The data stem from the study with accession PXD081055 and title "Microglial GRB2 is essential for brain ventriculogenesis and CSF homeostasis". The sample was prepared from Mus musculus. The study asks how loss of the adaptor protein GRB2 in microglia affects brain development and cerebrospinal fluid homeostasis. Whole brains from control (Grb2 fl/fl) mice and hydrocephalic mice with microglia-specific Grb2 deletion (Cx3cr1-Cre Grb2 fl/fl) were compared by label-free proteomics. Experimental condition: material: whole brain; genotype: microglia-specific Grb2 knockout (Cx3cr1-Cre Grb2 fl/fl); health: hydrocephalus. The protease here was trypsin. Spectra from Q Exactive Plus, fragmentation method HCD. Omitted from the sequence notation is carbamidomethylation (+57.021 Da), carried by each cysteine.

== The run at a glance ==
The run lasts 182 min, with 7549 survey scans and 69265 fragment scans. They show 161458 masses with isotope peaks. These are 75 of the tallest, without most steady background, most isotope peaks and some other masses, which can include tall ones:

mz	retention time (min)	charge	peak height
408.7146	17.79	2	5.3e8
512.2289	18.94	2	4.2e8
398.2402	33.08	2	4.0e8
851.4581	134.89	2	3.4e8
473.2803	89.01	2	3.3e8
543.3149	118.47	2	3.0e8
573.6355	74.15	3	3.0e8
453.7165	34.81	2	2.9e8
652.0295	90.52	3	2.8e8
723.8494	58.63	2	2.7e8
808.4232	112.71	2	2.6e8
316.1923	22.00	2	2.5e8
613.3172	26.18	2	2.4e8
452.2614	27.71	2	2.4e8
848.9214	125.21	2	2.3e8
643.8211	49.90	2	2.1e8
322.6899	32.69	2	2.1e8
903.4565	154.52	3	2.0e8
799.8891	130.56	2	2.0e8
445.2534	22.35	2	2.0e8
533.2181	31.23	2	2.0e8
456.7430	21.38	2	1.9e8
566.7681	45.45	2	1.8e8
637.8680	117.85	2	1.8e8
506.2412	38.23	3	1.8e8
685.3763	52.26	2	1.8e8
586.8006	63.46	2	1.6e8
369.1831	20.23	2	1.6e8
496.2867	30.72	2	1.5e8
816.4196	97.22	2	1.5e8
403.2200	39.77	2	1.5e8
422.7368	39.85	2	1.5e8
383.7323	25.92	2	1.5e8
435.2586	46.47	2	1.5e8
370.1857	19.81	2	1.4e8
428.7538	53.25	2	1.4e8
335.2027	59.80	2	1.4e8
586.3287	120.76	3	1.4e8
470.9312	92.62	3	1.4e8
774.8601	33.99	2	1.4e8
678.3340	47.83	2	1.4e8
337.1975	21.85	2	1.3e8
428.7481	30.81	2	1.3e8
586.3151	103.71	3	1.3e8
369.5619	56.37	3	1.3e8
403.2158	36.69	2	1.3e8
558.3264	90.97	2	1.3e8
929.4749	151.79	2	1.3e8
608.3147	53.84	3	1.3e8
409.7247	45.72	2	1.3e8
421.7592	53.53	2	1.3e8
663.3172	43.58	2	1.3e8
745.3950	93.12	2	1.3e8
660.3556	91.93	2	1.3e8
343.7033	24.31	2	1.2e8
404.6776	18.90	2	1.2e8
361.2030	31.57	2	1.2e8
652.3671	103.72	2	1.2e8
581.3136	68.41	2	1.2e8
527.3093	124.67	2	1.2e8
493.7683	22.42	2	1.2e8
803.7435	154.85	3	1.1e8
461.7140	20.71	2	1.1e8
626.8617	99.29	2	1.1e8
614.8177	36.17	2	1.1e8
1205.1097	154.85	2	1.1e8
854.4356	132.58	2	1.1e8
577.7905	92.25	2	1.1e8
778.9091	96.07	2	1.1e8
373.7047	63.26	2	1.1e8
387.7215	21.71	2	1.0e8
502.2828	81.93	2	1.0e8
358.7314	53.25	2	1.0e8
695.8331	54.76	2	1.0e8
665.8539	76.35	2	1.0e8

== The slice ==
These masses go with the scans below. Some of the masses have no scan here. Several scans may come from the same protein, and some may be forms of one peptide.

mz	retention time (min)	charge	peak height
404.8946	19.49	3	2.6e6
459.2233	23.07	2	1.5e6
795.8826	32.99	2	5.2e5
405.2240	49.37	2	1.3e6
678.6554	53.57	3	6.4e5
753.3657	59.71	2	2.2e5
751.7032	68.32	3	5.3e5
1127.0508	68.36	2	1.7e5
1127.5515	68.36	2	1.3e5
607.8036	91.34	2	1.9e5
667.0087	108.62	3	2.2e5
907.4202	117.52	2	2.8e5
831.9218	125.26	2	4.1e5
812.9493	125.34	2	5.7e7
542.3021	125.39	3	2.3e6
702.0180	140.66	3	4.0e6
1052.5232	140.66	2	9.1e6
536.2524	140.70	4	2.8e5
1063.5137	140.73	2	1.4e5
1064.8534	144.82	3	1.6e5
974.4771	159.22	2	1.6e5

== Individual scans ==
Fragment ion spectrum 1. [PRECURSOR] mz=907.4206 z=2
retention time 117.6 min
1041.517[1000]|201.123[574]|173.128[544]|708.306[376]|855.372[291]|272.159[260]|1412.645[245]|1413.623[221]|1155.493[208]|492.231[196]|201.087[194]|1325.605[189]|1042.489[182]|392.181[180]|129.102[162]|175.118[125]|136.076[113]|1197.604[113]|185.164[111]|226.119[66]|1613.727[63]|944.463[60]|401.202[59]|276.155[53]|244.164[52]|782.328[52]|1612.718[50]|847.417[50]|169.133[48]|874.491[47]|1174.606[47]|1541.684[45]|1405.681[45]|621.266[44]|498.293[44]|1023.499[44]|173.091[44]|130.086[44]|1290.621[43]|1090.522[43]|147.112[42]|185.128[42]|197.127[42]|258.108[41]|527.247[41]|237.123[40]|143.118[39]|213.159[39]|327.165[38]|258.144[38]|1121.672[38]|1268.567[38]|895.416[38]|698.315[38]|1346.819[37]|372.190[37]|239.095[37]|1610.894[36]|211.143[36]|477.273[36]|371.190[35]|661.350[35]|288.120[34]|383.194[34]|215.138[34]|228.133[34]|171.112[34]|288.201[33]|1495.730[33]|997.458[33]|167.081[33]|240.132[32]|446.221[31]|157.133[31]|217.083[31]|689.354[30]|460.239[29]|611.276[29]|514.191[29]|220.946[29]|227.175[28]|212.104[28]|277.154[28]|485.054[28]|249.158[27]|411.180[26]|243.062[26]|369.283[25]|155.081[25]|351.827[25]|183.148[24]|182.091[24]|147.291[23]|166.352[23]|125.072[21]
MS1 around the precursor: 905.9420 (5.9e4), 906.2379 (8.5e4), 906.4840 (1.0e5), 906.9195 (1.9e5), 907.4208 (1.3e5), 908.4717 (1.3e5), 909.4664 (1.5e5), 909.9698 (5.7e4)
Ions assigned: 147.112 -> y1 +K, 276.155 -> y2 +E, 492.231 -> y4 +SE, 621.266 -> y5 +E, 708.306 -> y6 +S, 855.372 -> y7 +F, 1155.493 -> y9 +NW, 1268.567 -> y10 +L, 1325.605 -> y11 +G, 1412.645 -> y12 +S, 1541.684 -> y13 +E, 1612.718 -> y14 +A, 201.123 -> b2 +SL, 272.159 -> b3 +A, 401.202 -> b4 +E, 129.102 -> y1-H2O, 130.086 -> y1-NH3, 258.144 -> y2-H2O, 698.315 -> y12-NH3++, 383.194 -> b4-H2O, 527.247 -> b6-H2O, 173.128 -> a2, 244.164 -> a3, 143.118 -> int GL-CO, 157.133 -> int LA-CO, 171.112 -> int GL, 173.091 -> int AE-CO, 185.128 -> int LA, 201.087 -> int AE, 217.083 -> int ES, 228.133 -> int LN, 288.120 -> int AES, 372.190 -> int SGLN, 1613.727 -> y14 isotope
Possible sequences:
  SLAESGLNWFSESEEK selected as M+1: 99%

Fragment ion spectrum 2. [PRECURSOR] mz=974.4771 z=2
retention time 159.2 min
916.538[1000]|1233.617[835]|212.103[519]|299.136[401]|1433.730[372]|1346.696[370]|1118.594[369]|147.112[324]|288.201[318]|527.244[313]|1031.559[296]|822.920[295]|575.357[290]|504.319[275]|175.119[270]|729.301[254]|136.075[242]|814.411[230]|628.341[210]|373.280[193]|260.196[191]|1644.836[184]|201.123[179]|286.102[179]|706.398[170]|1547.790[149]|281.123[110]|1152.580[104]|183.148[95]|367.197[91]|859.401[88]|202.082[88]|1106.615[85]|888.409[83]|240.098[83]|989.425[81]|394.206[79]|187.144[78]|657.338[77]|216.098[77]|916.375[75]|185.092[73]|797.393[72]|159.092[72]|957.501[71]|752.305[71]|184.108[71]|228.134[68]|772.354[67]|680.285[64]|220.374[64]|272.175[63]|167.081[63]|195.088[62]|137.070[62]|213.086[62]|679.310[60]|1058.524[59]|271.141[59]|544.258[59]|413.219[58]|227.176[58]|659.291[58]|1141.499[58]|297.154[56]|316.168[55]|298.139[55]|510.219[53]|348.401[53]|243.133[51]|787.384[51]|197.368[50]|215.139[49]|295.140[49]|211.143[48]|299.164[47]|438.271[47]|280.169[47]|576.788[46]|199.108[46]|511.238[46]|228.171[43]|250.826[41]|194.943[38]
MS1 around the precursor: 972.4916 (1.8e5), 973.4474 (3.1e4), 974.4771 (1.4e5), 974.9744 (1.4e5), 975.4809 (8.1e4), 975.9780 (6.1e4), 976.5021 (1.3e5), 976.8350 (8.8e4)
Ions assigned: 147.112 -> y1 +K, 260.196 -> y2 +L, 373.280 -> y3 +L, 504.319 -> y4 +M, 575.357 -> y5 +A, 706.398 -> y6 +M, 916.538 -> y8 +PL, 1031.559 -> y9 +D, 1118.594 -> y10 +S, 1233.617 -> y11 +D, 1346.696 -> y12 +L, 1433.730 -> y13 +S, 1547.790 -> y14 +N, 1644.836 -> y15 +P, 822.920 -> y15++, 814.411 -> y15-NH3++, 286.102 -> b3-H2O, 183.148 -> int PL-CO, 184.108 -> int PN-CO, 185.092 -> int DP-CO, 199.108 -> int TP, 201.123 -> int SL, 202.082 -> int NS, 211.143 -> int PL, 212.103 -> int PN, 213.086 -> int DP, 227.176 -> int LL, 281.123 -> int PNS-H2O, 299.136 -> int PNS, 316.168 -> int LMA, 413.219 -> int PLMA, 527.244 -> int PNSLD, 544.258 -> int PLMAM
Possible sequences:
  DSTPNSLDSDPLMAMLLK: 99%

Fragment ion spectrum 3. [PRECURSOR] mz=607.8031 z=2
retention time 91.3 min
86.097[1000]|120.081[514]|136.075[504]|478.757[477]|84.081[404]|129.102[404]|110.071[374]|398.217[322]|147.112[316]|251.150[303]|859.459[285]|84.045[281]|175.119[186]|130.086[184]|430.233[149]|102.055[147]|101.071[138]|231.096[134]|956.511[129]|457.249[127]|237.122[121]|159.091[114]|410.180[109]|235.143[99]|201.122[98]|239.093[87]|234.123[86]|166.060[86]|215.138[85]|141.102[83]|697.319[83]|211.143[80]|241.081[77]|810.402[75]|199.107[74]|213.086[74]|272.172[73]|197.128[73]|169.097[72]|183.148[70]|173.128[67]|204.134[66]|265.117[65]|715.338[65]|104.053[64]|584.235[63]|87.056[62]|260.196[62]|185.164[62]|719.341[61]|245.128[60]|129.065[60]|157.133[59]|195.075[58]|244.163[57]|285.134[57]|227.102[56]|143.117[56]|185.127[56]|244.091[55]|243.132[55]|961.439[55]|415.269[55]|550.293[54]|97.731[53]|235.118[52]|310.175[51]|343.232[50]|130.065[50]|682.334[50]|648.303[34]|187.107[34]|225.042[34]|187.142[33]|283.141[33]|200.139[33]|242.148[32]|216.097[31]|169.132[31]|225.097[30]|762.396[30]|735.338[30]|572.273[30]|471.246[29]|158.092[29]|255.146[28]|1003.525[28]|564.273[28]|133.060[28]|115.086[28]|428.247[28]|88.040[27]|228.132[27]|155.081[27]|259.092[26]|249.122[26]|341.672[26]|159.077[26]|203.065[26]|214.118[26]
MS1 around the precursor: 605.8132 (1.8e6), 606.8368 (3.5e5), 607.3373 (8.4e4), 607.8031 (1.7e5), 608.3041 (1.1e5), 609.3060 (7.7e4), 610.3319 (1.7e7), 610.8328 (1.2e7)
Ions assigned: 147.112 -> y1 +K, 260.196 -> y2 +L, 762.396 -> y6, 859.459 -> y7 +P, 430.233 -> y7++, 956.511 -> y8 +P, 478.757 -> y8++, 259.092 -> b2 +EE, 129.102 -> y1-H2O, 130.086 -> y1-NH3, 241.081 -> b2-H2O, 102.055 -> a1, 231.096 -> a2, 584.235 -> int PPEME, 697.319 -> int PPEMEL, 84.045 -> Imm-E-H2O, 84.081 -> Imm-K-NH3, 86.097 -> Imm-L/I, 104.053 -> Imm-M
Possible sequences:
  EEPPEMELLK: 98%

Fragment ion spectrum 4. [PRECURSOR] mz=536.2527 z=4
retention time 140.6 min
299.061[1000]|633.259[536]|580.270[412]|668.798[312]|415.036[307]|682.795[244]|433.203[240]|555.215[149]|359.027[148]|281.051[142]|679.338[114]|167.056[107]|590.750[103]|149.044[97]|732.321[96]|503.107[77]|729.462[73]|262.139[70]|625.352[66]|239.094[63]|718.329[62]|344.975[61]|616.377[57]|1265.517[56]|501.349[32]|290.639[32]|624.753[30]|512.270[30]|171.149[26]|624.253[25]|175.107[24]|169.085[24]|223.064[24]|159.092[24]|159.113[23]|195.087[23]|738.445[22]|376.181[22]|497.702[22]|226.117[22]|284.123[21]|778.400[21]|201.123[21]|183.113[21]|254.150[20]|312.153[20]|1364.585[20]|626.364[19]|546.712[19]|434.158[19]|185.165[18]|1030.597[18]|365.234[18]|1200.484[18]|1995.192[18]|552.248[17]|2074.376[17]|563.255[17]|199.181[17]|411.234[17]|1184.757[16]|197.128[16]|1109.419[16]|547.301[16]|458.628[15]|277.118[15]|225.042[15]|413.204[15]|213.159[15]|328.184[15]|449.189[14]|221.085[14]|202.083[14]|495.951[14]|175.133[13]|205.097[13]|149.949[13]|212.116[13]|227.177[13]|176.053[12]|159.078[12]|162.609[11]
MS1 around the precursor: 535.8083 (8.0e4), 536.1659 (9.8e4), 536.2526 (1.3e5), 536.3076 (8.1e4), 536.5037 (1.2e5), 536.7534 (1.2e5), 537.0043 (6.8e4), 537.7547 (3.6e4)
Ions assigned: 262.139 -> y2 +DK, 376.181 -> y3 +N, 433.203 -> y4 +G, 580.270 -> y5 +F, 290.639 -> y5++, 679.338 -> y6 +V, 778.400 -> y7 +V, 1109.419 -> b10, 1265.517 -> b12 +VG, 1364.585 -> b13 +V
Possible sequences:
  GMSLNLEPDNVGVVVFGNDK with a calcium ion in place of two protons (+37.947 Da) (unlocalised): 40%

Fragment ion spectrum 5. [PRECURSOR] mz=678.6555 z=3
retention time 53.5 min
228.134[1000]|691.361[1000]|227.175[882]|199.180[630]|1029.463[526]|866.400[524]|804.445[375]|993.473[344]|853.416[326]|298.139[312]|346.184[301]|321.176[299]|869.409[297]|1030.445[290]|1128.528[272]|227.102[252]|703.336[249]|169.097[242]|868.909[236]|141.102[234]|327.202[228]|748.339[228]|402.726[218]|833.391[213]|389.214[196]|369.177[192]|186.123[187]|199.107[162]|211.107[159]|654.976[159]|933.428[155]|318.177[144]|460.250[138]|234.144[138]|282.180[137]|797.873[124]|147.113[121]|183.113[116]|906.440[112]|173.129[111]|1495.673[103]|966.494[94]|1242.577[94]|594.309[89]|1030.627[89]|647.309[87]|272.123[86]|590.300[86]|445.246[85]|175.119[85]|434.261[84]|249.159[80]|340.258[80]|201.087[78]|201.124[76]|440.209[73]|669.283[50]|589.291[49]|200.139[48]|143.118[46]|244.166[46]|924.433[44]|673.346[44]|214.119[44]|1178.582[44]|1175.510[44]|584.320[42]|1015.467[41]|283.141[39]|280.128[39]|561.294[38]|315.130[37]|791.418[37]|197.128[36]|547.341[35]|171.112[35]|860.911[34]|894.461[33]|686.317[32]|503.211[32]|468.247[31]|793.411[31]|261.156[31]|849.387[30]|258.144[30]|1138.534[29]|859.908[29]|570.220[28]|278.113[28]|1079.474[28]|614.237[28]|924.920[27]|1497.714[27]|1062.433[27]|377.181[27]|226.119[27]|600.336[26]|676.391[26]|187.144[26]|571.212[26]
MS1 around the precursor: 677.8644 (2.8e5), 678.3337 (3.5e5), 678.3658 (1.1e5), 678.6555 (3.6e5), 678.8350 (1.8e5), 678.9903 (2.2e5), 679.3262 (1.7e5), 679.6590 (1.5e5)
Ions assigned: 147.113 -> y1 +K, 234.144 -> y2 +S, 321.176 -> y3 +S, 434.261 -> y4 +L, 547.341 -> y5 +L, 676.391 -> y6 +E, 791.418 -> y7 +D, 906.440 -> y8 +D, 993.473 -> y9 +S, 561.294 -> y10++ +K, 1178.582 -> y11 +G, 647.309 -> y12++ +D, 1495.673 -> y14 +SD, 748.339 -> y14++, 797.873 -> y15++ +V, 833.391 -> y16++ +A, 868.909 -> y17++ +A, 933.428 -> y18++ +E, 654.976 -> y19+++ +P, 169.097 -> b2 +AP, 298.139 -> b3 +E, 369.177 -> b4 +A, 440.209 -> b5 +A, 1128.528 -> b12, 859.908 -> y17-H2O++, 924.433 -> y18-H2O++, 924.920 -> y18-NH3++, 280.128 -> b3-H2O, 141.102 -> a2, 258.144 -> int AVS, 272.123 -> int EAA, 468.247 -> int PEAAV, 869.409 -> y17++ isotope
Possible sequences:
  APEAAVSDDGKSDDELLSSK: 99%
Further peaks fit a co-eluting peptide: INVYYNEAAGNK (2+), giving 228.134 -> b2, 261.156 -> y2, 318.177 -> y3, 327.202 -> b3, 389.214 -> y4, 460.250 -> y5, 589.291 -> y6, 703.336 -> y7, 866.400 -> y8, 1029.463 -> y9, 1242.577 -> y11

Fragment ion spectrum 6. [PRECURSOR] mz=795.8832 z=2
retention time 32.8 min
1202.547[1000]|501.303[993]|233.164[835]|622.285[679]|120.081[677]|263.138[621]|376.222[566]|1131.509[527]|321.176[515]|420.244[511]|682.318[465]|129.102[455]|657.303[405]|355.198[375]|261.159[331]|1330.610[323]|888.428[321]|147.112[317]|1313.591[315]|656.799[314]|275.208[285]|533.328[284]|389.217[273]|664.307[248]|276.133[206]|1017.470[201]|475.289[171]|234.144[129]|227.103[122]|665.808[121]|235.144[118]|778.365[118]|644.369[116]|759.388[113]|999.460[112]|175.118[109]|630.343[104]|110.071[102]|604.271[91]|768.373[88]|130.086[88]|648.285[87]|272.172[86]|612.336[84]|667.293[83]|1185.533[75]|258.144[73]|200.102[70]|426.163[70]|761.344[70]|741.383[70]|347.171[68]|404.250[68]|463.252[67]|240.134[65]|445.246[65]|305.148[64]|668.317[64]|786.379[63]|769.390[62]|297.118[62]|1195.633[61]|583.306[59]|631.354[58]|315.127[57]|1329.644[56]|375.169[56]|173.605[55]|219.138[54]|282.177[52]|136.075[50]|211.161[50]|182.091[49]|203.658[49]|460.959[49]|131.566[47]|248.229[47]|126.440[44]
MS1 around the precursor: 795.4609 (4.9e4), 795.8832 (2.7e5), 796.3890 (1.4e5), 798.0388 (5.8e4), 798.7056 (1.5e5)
Ions assigned: 147.112 -> y1 +K, 275.208 -> y2 +K, 404.250 -> y3 +E, 501.303 -> y4 +P, 630.343 -> y5 +E, 759.388 -> y6 +E, 888.428 -> y7 +E, 1017.470 -> y8 +E, 1131.509 -> y9 +N, 1202.547 -> y10 +A, 1330.610 -> y11 +Q, 665.808 -> y11++, 261.159 -> b2 +LF, 389.217 -> b3 +Q, 129.102 -> y1-H2O, 130.086 -> y1-NH3, 612.336 -> y5-H2O, 741.383 -> y6-H2O, 999.460 -> y8-H2O, 1185.533 -> y10-NH3, 1313.591 -> y11-NH3, 656.799 -> y11-H2O++, 233.164 -> a2, 200.102 -> int QA, 227.103 -> int EP, 240.134 -> int EK-H2O, 258.144 -> int EK, 276.133 -> int FQ, 297.118 -> int ANE-H2O, 315.127 -> int ANE, 347.171 -> int FQA, 355.198 -> int PEK, 120.081 -> Imm-F, 657.303 -> y11-H2O++ isotope
Possible sequences:
  LFQANEEEEPEKK: 99%

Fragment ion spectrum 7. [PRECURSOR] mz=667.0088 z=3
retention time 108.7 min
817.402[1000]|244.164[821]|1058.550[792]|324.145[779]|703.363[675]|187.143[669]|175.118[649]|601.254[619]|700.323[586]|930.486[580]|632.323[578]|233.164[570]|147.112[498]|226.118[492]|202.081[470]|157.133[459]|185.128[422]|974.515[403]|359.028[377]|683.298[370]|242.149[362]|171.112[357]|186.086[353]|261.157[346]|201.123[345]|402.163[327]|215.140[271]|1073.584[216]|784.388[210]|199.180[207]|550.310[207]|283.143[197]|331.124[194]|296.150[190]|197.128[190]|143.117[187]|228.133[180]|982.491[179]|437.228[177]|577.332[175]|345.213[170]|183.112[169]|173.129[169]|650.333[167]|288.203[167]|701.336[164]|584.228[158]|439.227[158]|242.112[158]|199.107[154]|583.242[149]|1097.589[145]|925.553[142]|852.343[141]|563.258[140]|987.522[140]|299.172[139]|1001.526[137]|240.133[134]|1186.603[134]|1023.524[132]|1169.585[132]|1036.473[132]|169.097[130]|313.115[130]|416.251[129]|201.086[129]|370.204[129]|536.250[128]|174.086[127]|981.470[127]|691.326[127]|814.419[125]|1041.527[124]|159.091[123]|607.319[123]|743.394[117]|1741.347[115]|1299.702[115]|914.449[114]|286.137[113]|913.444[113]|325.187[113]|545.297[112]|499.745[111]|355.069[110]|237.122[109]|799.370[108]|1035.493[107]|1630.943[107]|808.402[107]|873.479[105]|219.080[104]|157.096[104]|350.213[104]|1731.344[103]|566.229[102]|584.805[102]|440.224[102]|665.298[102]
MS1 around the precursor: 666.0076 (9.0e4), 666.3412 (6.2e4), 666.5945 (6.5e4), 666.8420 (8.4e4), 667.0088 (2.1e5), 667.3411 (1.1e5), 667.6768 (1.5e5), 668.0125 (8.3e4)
Ions assigned: 147.112 -> y1 +K, 244.164 -> y2 +P, 345.213 -> y3 +T, 416.251 -> y4 +A, 545.297 -> y5 +E, 632.323 -> y6 +S, 703.363 -> y7 +A, 817.402 -> y8 +N, 930.486 -> y9 +L, 1001.526 -> y10 +A, 1058.550 -> y11 +G, 1186.603 -> y12 +Q, 1299.702 -> y13 +I, 202.081 -> b2 +NS, 331.124 -> b3 +E, 402.163 -> b4 +A, 601.254 -> b6 +QA, 700.323 -> b7 +V, 1041.527 -> y11-NH3, 1169.585 -> y12-NH3, 584.805 -> y12-H2O++, 313.115 -> b3-H2O, 583.242 -> b6-H2O, 584.228 -> b6-NH3, 683.298 -> b7-NH3, 981.470 -> b10-NH3, 174.086 -> a2, 242.149 -> int GAL, 299.172 -> int QAV
Possible sequences:
  NSEAQAVIQGALNASEATPK: 99%

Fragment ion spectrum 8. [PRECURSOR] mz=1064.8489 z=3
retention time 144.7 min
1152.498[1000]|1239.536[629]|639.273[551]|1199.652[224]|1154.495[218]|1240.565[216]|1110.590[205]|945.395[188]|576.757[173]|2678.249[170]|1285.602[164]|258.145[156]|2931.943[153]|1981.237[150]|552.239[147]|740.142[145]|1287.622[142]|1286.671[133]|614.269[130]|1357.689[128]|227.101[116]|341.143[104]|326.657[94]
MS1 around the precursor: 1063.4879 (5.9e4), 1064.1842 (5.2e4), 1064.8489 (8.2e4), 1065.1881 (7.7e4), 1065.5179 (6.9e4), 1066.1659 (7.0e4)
Ions assigned: 552.239 -> y5, 639.273 -> y6 +S, 1152.498 -> y11, 576.757 -> y11++, 1239.536 -> y12 +S, 258.145 -> b3 +SLG, 1110.590 -> b11
Possible sequences:
  SLGLALSHPFSPSLTDTDLSPMDGISTCGSK selected as M+1: 60%

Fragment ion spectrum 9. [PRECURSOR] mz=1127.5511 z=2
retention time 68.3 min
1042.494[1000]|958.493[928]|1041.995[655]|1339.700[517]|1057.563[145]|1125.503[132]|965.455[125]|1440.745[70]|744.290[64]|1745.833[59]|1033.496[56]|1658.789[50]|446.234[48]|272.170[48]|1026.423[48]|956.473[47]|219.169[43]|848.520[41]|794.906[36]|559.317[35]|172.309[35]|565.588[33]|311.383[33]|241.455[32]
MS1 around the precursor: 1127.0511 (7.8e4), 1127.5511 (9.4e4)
Ions assigned: 272.170 -> y2 +PR, 446.234 -> y4 +SS, 559.317 -> y5 +L, 958.493 -> y10, 1057.563 -> y11 +V, 1339.700 -> y14 +PGQ, 1440.745 -> y15 +T, 1041.995 -> y22++, 1033.496 -> y22-NH3++, 1042.494 -> y22++ isotope
Possible sequences:
  VAPGPSSGCTPGQVPGSSALSSPR selected as M+1: 90%

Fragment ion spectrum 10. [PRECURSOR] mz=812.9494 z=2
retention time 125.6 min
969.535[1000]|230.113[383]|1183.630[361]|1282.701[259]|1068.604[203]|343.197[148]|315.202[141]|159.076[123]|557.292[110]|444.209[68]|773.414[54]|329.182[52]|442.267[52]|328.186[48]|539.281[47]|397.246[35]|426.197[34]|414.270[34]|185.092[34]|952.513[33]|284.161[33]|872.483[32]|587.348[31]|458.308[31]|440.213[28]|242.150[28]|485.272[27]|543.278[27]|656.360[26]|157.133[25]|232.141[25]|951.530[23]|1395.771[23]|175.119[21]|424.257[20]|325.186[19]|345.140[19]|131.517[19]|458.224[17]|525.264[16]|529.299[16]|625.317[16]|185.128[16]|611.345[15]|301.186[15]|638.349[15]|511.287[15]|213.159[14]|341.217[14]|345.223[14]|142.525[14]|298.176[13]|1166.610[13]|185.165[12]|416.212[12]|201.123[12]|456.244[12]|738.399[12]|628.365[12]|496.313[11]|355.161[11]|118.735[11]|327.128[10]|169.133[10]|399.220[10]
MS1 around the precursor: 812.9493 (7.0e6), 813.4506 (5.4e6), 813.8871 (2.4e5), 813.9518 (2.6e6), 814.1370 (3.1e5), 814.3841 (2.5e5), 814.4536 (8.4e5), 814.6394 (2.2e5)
Ions assigned: 175.119 -> y1 +R, 232.141 -> y2 +G, 345.223 -> y3 +L, 458.308 -> y4 +L, 587.348 -> y5 +E, 773.414 -> y7 +GE, 872.483 -> y8 +V, 969.535 -> y9 +P, 485.272 -> y9++, 1068.604 -> y10 +V, 1183.630 -> y11 +D, 1282.701 -> y12 +V, 1395.771 -> y13 +I, 159.076 -> b2 +TG, 230.113 -> b3 +A, 343.197 -> b4 +I, 442.267 -> b5 +V, 557.292 -> b6 +D, 656.360 -> b7 +V, 951.530 -> y9-H2O, 952.513 -> y9-NH3, 1166.610 -> y11-NH3, 325.186 -> b4-H2O, 424.257 -> b5-H2O, 539.281 -> b6-H2O, 638.349 -> b7-H2O, 315.202 -> a4, 414.270 -> a5, 529.299 -> a6, 628.365 -> a7, 157.133 -> int AI-CO, 185.128 -> int AI, 185.165 -> int IV-CO, 213.159 -> int IV, 242.150 -> int GAI, 328.186 -> int IVD, 341.217 -> int GAIV, 399.220 -> int AIVD, 625.317 -> int PVGEEL
Possible sequences:
  TGAIVDVPVGEELLGR: 99%

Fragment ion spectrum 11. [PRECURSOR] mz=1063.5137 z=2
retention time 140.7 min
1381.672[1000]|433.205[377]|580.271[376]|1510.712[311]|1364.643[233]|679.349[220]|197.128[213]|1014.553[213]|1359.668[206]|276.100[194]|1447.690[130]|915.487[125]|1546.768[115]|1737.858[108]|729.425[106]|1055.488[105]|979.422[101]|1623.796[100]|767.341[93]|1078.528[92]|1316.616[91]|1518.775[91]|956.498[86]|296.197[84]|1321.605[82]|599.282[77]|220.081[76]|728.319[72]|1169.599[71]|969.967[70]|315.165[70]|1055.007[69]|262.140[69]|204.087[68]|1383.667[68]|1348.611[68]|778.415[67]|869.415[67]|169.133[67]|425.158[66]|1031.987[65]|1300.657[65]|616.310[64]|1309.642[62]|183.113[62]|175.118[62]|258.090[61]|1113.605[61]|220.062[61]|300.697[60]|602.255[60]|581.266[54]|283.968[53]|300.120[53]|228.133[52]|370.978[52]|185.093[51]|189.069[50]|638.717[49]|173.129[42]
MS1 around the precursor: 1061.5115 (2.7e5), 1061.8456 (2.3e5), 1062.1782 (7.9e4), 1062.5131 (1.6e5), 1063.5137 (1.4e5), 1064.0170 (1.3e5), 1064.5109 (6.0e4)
Ions assigned: 262.140 -> y2 +DK, 433.205 -> y4 +GN, 580.271 -> y5 +F, 679.349 -> y6 +V, 778.415 -> y7 +V, 1359.668 -> y13, 1510.712 -> y14 +E[Cation:Na], 1623.796 -> y15 +L, 1737.858 -> y16 +N, 869.415 -> y16++, 189.069 -> b2 +GM, 276.100 -> b3 +S, 616.310 -> b6 +LNL, 767.341 -> b7 +E[Cation:Na], 979.422 -> b9 +PD, 1348.611 -> b13, 1447.690 -> b14 +V, 1546.768 -> b15 +V, 258.090 -> b3-H2O, 599.282 -> b6-NH3, 1055.007 -> precursor-NH3++, 228.133 -> int LN, 315.165 -> int SLN
Possible sequences:
  GMSLNLEPDNVGVVVFGNDK and a sodium ion in place of a proton (+21.982 Da), position not fixed by the fragments: 90%

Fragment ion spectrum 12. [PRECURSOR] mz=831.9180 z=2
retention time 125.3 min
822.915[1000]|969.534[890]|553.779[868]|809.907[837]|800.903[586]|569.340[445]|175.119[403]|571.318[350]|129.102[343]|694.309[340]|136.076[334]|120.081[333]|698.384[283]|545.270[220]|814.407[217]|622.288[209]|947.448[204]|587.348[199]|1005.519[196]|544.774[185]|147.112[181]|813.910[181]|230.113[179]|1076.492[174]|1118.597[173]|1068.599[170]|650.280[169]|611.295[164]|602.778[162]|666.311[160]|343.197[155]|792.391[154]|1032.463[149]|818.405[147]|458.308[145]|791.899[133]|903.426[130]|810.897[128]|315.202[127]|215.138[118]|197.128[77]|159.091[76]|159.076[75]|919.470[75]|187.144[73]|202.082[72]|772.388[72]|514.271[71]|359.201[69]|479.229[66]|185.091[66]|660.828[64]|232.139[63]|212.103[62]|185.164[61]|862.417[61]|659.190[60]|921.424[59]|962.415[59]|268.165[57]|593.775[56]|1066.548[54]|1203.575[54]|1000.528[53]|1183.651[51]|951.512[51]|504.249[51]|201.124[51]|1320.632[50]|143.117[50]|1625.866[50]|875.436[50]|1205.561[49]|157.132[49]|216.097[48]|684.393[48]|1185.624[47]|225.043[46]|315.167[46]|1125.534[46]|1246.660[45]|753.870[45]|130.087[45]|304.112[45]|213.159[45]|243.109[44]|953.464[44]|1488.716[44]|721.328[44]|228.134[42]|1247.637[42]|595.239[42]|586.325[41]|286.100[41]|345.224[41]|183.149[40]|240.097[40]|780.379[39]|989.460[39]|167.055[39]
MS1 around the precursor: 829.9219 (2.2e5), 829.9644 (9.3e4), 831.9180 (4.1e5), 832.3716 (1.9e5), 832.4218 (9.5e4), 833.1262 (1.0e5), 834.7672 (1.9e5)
Against scan 10, this peptide measures about 37.94 Da heavier. Recurring here: that scan's b4, y1, y2, y3, y4, y5, y9 and y10. Moved by the same mass: scan 10's b6 to 595.239, b7 to 694.309.
Ions assigned: 175.119 -> y1 +R, 232.139 -> y2 +G, 345.224 -> y3 +L, 458.308 -> y4 +L, 587.348 -> y5 +E, 969.534 -> y9, 1068.599 -> y10 +V, 611.295 -> y11++ +D[Cation:Ca], 660.828 -> y12++ +V, 159.076 -> b2 +TG, 230.113 -> b3 +A, 343.197 -> b4 +I, 595.239 -> b6 +VD[Cation:Ca], 694.309 -> b7 +V, 947.448 -> b10 +PVG, 1076.492 -> b11 +E, 1488.716 -> b15, 569.340 -> y5-H2O, 698.384 -> y6-H2O, 1203.575 -> y11-H2O, 602.778 -> y11-NH3++, 772.388 -> y15-H2O++, 212.103 -> b3-H2O, 315.202 -> a4, 666.311 -> a7, 822.915 -> precursor-H2O++
Possible sequences:
  TGAIVDVPVGEELLGR + a calcium ion in place of two protons (+37.947 Da) (site open): 90%

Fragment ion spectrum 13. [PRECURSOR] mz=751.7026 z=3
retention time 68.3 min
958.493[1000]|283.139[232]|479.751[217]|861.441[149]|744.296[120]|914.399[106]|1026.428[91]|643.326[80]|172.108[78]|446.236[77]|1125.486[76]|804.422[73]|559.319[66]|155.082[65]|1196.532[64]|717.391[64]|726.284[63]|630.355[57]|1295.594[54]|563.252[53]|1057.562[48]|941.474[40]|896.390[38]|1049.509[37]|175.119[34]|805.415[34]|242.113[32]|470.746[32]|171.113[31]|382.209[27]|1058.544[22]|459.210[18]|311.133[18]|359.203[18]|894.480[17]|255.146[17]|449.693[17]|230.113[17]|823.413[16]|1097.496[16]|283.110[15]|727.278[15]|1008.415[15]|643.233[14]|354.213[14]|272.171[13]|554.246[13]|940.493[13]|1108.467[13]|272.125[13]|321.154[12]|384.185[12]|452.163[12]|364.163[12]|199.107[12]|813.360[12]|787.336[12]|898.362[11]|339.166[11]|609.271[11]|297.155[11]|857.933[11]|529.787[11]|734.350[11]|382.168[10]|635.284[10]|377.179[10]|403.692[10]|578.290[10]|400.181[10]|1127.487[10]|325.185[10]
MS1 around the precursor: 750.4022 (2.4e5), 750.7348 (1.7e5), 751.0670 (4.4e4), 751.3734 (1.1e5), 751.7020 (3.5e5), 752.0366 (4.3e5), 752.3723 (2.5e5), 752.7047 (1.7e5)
Ions assigned: 175.119 -> y1 +R, 272.171 -> y2 +P, 359.203 -> y3 +S, 446.236 -> y4 +S, 559.319 -> y5 +L, 630.355 -> y6 +A, 717.391 -> y7 +S, 804.422 -> y8 +S, 861.441 -> y9 +G, 958.493 -> y10 +P, 479.751 -> y10++, 1057.562 -> y11 +V, 171.113 -> b2 +VA, 325.185 -> b4 +PG, 813.360 -> b9, 914.399 -> b10 +T, 1196.532 -> b13 +PGQ, 1295.594 -> b14 +V, 255.146 -> y2-NH3, 940.493 -> y10-H2O, 941.474 -> y10-NH3, 470.746 -> y10-H2O++, 578.290 -> b7-H2O, 896.390 -> b10-H2O, 155.082 -> int PG, 199.107 -> int TP, 242.113 -> int GPS, 272.125 -> int PSS, 283.139 -> int PGQ, 339.166 -> int PGPS, 382.209 -> int PGQV, 384.185 -> int TPGQ, 400.181 -> int PGSSA
Possible sequences:
  VAPGPSSGCTPGQVPGSSALSSPR: 99%

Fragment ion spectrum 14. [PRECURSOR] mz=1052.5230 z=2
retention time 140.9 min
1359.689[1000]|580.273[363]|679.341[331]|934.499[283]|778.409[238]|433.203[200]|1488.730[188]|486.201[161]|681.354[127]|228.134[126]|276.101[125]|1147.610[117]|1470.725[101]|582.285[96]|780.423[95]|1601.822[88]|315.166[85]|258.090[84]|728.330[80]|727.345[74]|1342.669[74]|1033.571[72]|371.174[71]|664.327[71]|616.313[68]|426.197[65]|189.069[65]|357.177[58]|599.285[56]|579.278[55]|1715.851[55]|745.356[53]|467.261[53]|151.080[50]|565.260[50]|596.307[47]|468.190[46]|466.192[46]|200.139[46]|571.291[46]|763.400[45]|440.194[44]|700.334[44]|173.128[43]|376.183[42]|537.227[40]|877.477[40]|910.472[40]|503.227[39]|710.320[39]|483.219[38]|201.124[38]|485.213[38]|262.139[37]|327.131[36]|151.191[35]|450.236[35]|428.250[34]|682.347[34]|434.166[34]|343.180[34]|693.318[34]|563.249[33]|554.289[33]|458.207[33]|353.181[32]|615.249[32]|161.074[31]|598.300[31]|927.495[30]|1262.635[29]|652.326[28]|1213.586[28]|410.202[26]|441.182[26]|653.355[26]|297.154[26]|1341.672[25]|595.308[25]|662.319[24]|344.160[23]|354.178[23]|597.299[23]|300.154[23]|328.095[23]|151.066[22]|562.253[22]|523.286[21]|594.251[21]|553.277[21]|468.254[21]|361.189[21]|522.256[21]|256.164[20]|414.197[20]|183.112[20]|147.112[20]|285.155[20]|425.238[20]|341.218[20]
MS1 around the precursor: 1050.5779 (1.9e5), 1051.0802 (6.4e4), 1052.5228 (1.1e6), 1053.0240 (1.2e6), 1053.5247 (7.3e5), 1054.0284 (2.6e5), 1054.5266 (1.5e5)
Against scan 11, the neutral mass is about 21.98 Da lighter. Shared peaks include scan 11's b3, b6, y2, y4, y5, y6, y7 and y13. Shifted by that mass: that scan's b7 to 745.356, y14 to 1488.730, y15 to 1601.822, y16 to 1715.851.
Ions assigned: 147.112 -> y1 +K, 262.139 -> y2 +D, 376.183 -> y3 +N, 433.203 -> y4 +G, 580.273 -> y5 +F, 679.341 -> y6 +V, 778.409 -> y7 +V, 877.477 -> y8 +V, 934.499 -> y9 +G, 1033.571 -> y10 +V, 1147.610 -> y11 +N, 1262.635 -> y12 +D, 1359.689 -> y13 +P, 1488.730 -> y14 +E, 1601.822 -> y15 +L, 1715.851 -> y16 +N, 189.069 -> b2 +GM, 276.101 -> b3 +S, 503.227 -> b5 +LN, 616.313 -> b6 +L, 745.356 -> b7 +E, 563.249 -> y5-NH3, 662.319 -> y6-NH3, 1341.672 -> y13-H2O, 1342.669 -> y13-NH3, 1470.725 -> y14-H2O, 258.090 -> b3-H2O, 371.174 -> b4-H2O, 485.213 -> b5-H2O, 486.201 -> b5-NH3, 598.300 -> b6-H2O, 599.285 -> b6-NH3, 727.345 -> b7-H2O, 728.330 -> b7-NH3, 161.074 -> a2, 173.128 -> int SL-CO, 183.112 -> int SL-H2O, 200.139 -> int LN-CO, 201.124 -> int SL, 228.134 -> int LN, 256.164 -> int VGV, 297.154 -> int SLN-H2O, 315.166 -> int SLN, 327.131 -> int PDN, 341.218 -> int LNL, 357.177 -> int NLE, 426.197 -> int PDNV, 428.250 -> int SLNL, 434.166 -> int FGND, 483.219 -> int PDNVG, 582.285 -> int PDNVGV
Possible sequences:
  GMSLNLEPDNVGVVVFGNDK: 99%

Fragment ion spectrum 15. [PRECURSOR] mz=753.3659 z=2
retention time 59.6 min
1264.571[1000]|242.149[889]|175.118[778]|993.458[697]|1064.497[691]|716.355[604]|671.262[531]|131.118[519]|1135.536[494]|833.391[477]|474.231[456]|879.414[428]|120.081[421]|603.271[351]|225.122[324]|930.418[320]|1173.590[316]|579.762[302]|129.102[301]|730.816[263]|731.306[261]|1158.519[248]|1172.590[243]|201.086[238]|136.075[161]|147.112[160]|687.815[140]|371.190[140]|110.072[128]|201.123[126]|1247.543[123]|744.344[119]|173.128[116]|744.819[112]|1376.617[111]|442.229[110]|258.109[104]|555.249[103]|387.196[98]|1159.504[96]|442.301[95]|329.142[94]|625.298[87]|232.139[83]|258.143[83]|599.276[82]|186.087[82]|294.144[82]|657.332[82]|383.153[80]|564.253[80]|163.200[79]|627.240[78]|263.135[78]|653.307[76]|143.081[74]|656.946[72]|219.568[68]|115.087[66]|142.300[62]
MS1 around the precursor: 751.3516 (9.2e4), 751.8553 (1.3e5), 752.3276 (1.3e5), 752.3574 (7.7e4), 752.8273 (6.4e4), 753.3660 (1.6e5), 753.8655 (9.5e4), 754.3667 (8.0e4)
Ions assigned: 175.118 -> y1 +R, 387.196 -> y3 +PD, 474.231 -> y4 +S, 603.271 -> y5 +E, 716.355 -> y6 +I, 879.414 -> y7 +Y, 993.458 -> y8 +N, 1064.497 -> y9 +A, 1135.536 -> y10 +A, 1264.571 -> y11 +E, 242.149 -> b2 +LQ, 371.190 -> b3 +E, 442.229 -> b4 +A, 1247.543 -> y11-NH3, 687.815 -> y12-H2O++, 225.122 -> b2-NH3, 115.087 -> int AA-CO, 143.081 -> int AA, 186.087 -> int AN, 201.086 -> int EA, 258.109 -> int QE, 329.142 -> int QEA, 136.075 -> Imm-Y
Possible sequences:
  LQEAANYIESPDR: 99%

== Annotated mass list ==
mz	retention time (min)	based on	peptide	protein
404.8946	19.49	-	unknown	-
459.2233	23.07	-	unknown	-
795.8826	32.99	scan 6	LFQANEEEEPEKK	Nav1
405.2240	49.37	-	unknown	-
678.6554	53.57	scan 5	APEAAVSDDGKSDDELLSSK	Nav1
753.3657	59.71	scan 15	LQEAANYIESPDR	Nav1
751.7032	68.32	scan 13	VAPGPSSGCTPGQVPGSSALSSPR	Nav1
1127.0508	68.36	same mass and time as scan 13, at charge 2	VAPGPSSGCTPGQVPGSSALSSPR	Nav1
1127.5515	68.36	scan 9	VAPGPSSGCTPGQVPGSSALSSPR selected as M+1	Nav1
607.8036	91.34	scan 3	EEPPEMELLK	Trappc8
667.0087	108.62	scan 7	NSEAQAVIQGALNASEATPK	Nav1
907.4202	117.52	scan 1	SLAESGLNWFSESEEK selected as M+1	Nav1
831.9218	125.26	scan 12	TGAIVDVPVGEELLGR and a calcium ion in place of two protons (+37.947 Da), position not fixed by the fragments	Atp5f1a
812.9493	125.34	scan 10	TGAIVDVPVGEELLGR	Atp5f1a
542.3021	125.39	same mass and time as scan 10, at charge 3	TGAIVDVPVGEELLGR	Atp5f1a
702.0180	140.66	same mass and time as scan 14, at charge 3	GMSLNLEPDNVGVVVFGNDK	Atp5f1a
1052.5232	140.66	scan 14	GMSLNLEPDNVGVVVFGNDK	Atp5f1a
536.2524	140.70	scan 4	GMSLNLEPDNVGVVVFGNDK + a calcium ion in place of two protons (+37.947 Da) (site open) (only a guess)	Atp5f1a, if the peptide is right
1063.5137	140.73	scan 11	GMSLNLEPDNVGVVVFGNDK plus a sodium ion in place of a proton (+21.982 Da), site not determined	Atp5f1a
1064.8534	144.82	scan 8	SLGLALSHPFSPSLTDTDLSPMDGISTCGSK selected as M+1 (uncertain)	Nav1, if the peptide is right
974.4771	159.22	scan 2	DSTPNSLDSDPLMAMLLK	Nav1

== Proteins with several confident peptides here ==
- Scans 1, 2, 5, 6, 7, 9, 13 and 15: 7 peptides of Neuron navigator 1 (Nav1, Q8CH77). These scans cover residues 191-210, 467-482, 1151-1170, 1291-1303, 1359-1382 and 1833-1863 of its 1875 residues. Scan 8 may belong here too.
- Scans 10, 11, 12 and 14: 2 peptides of ATP synthase F(1) complex subunit alpha, mitochondrial (Atp5f1a, Q03265). These scans cover residues 104-123 and 134-149 of its 553 residues. Scan 4 may belong here too.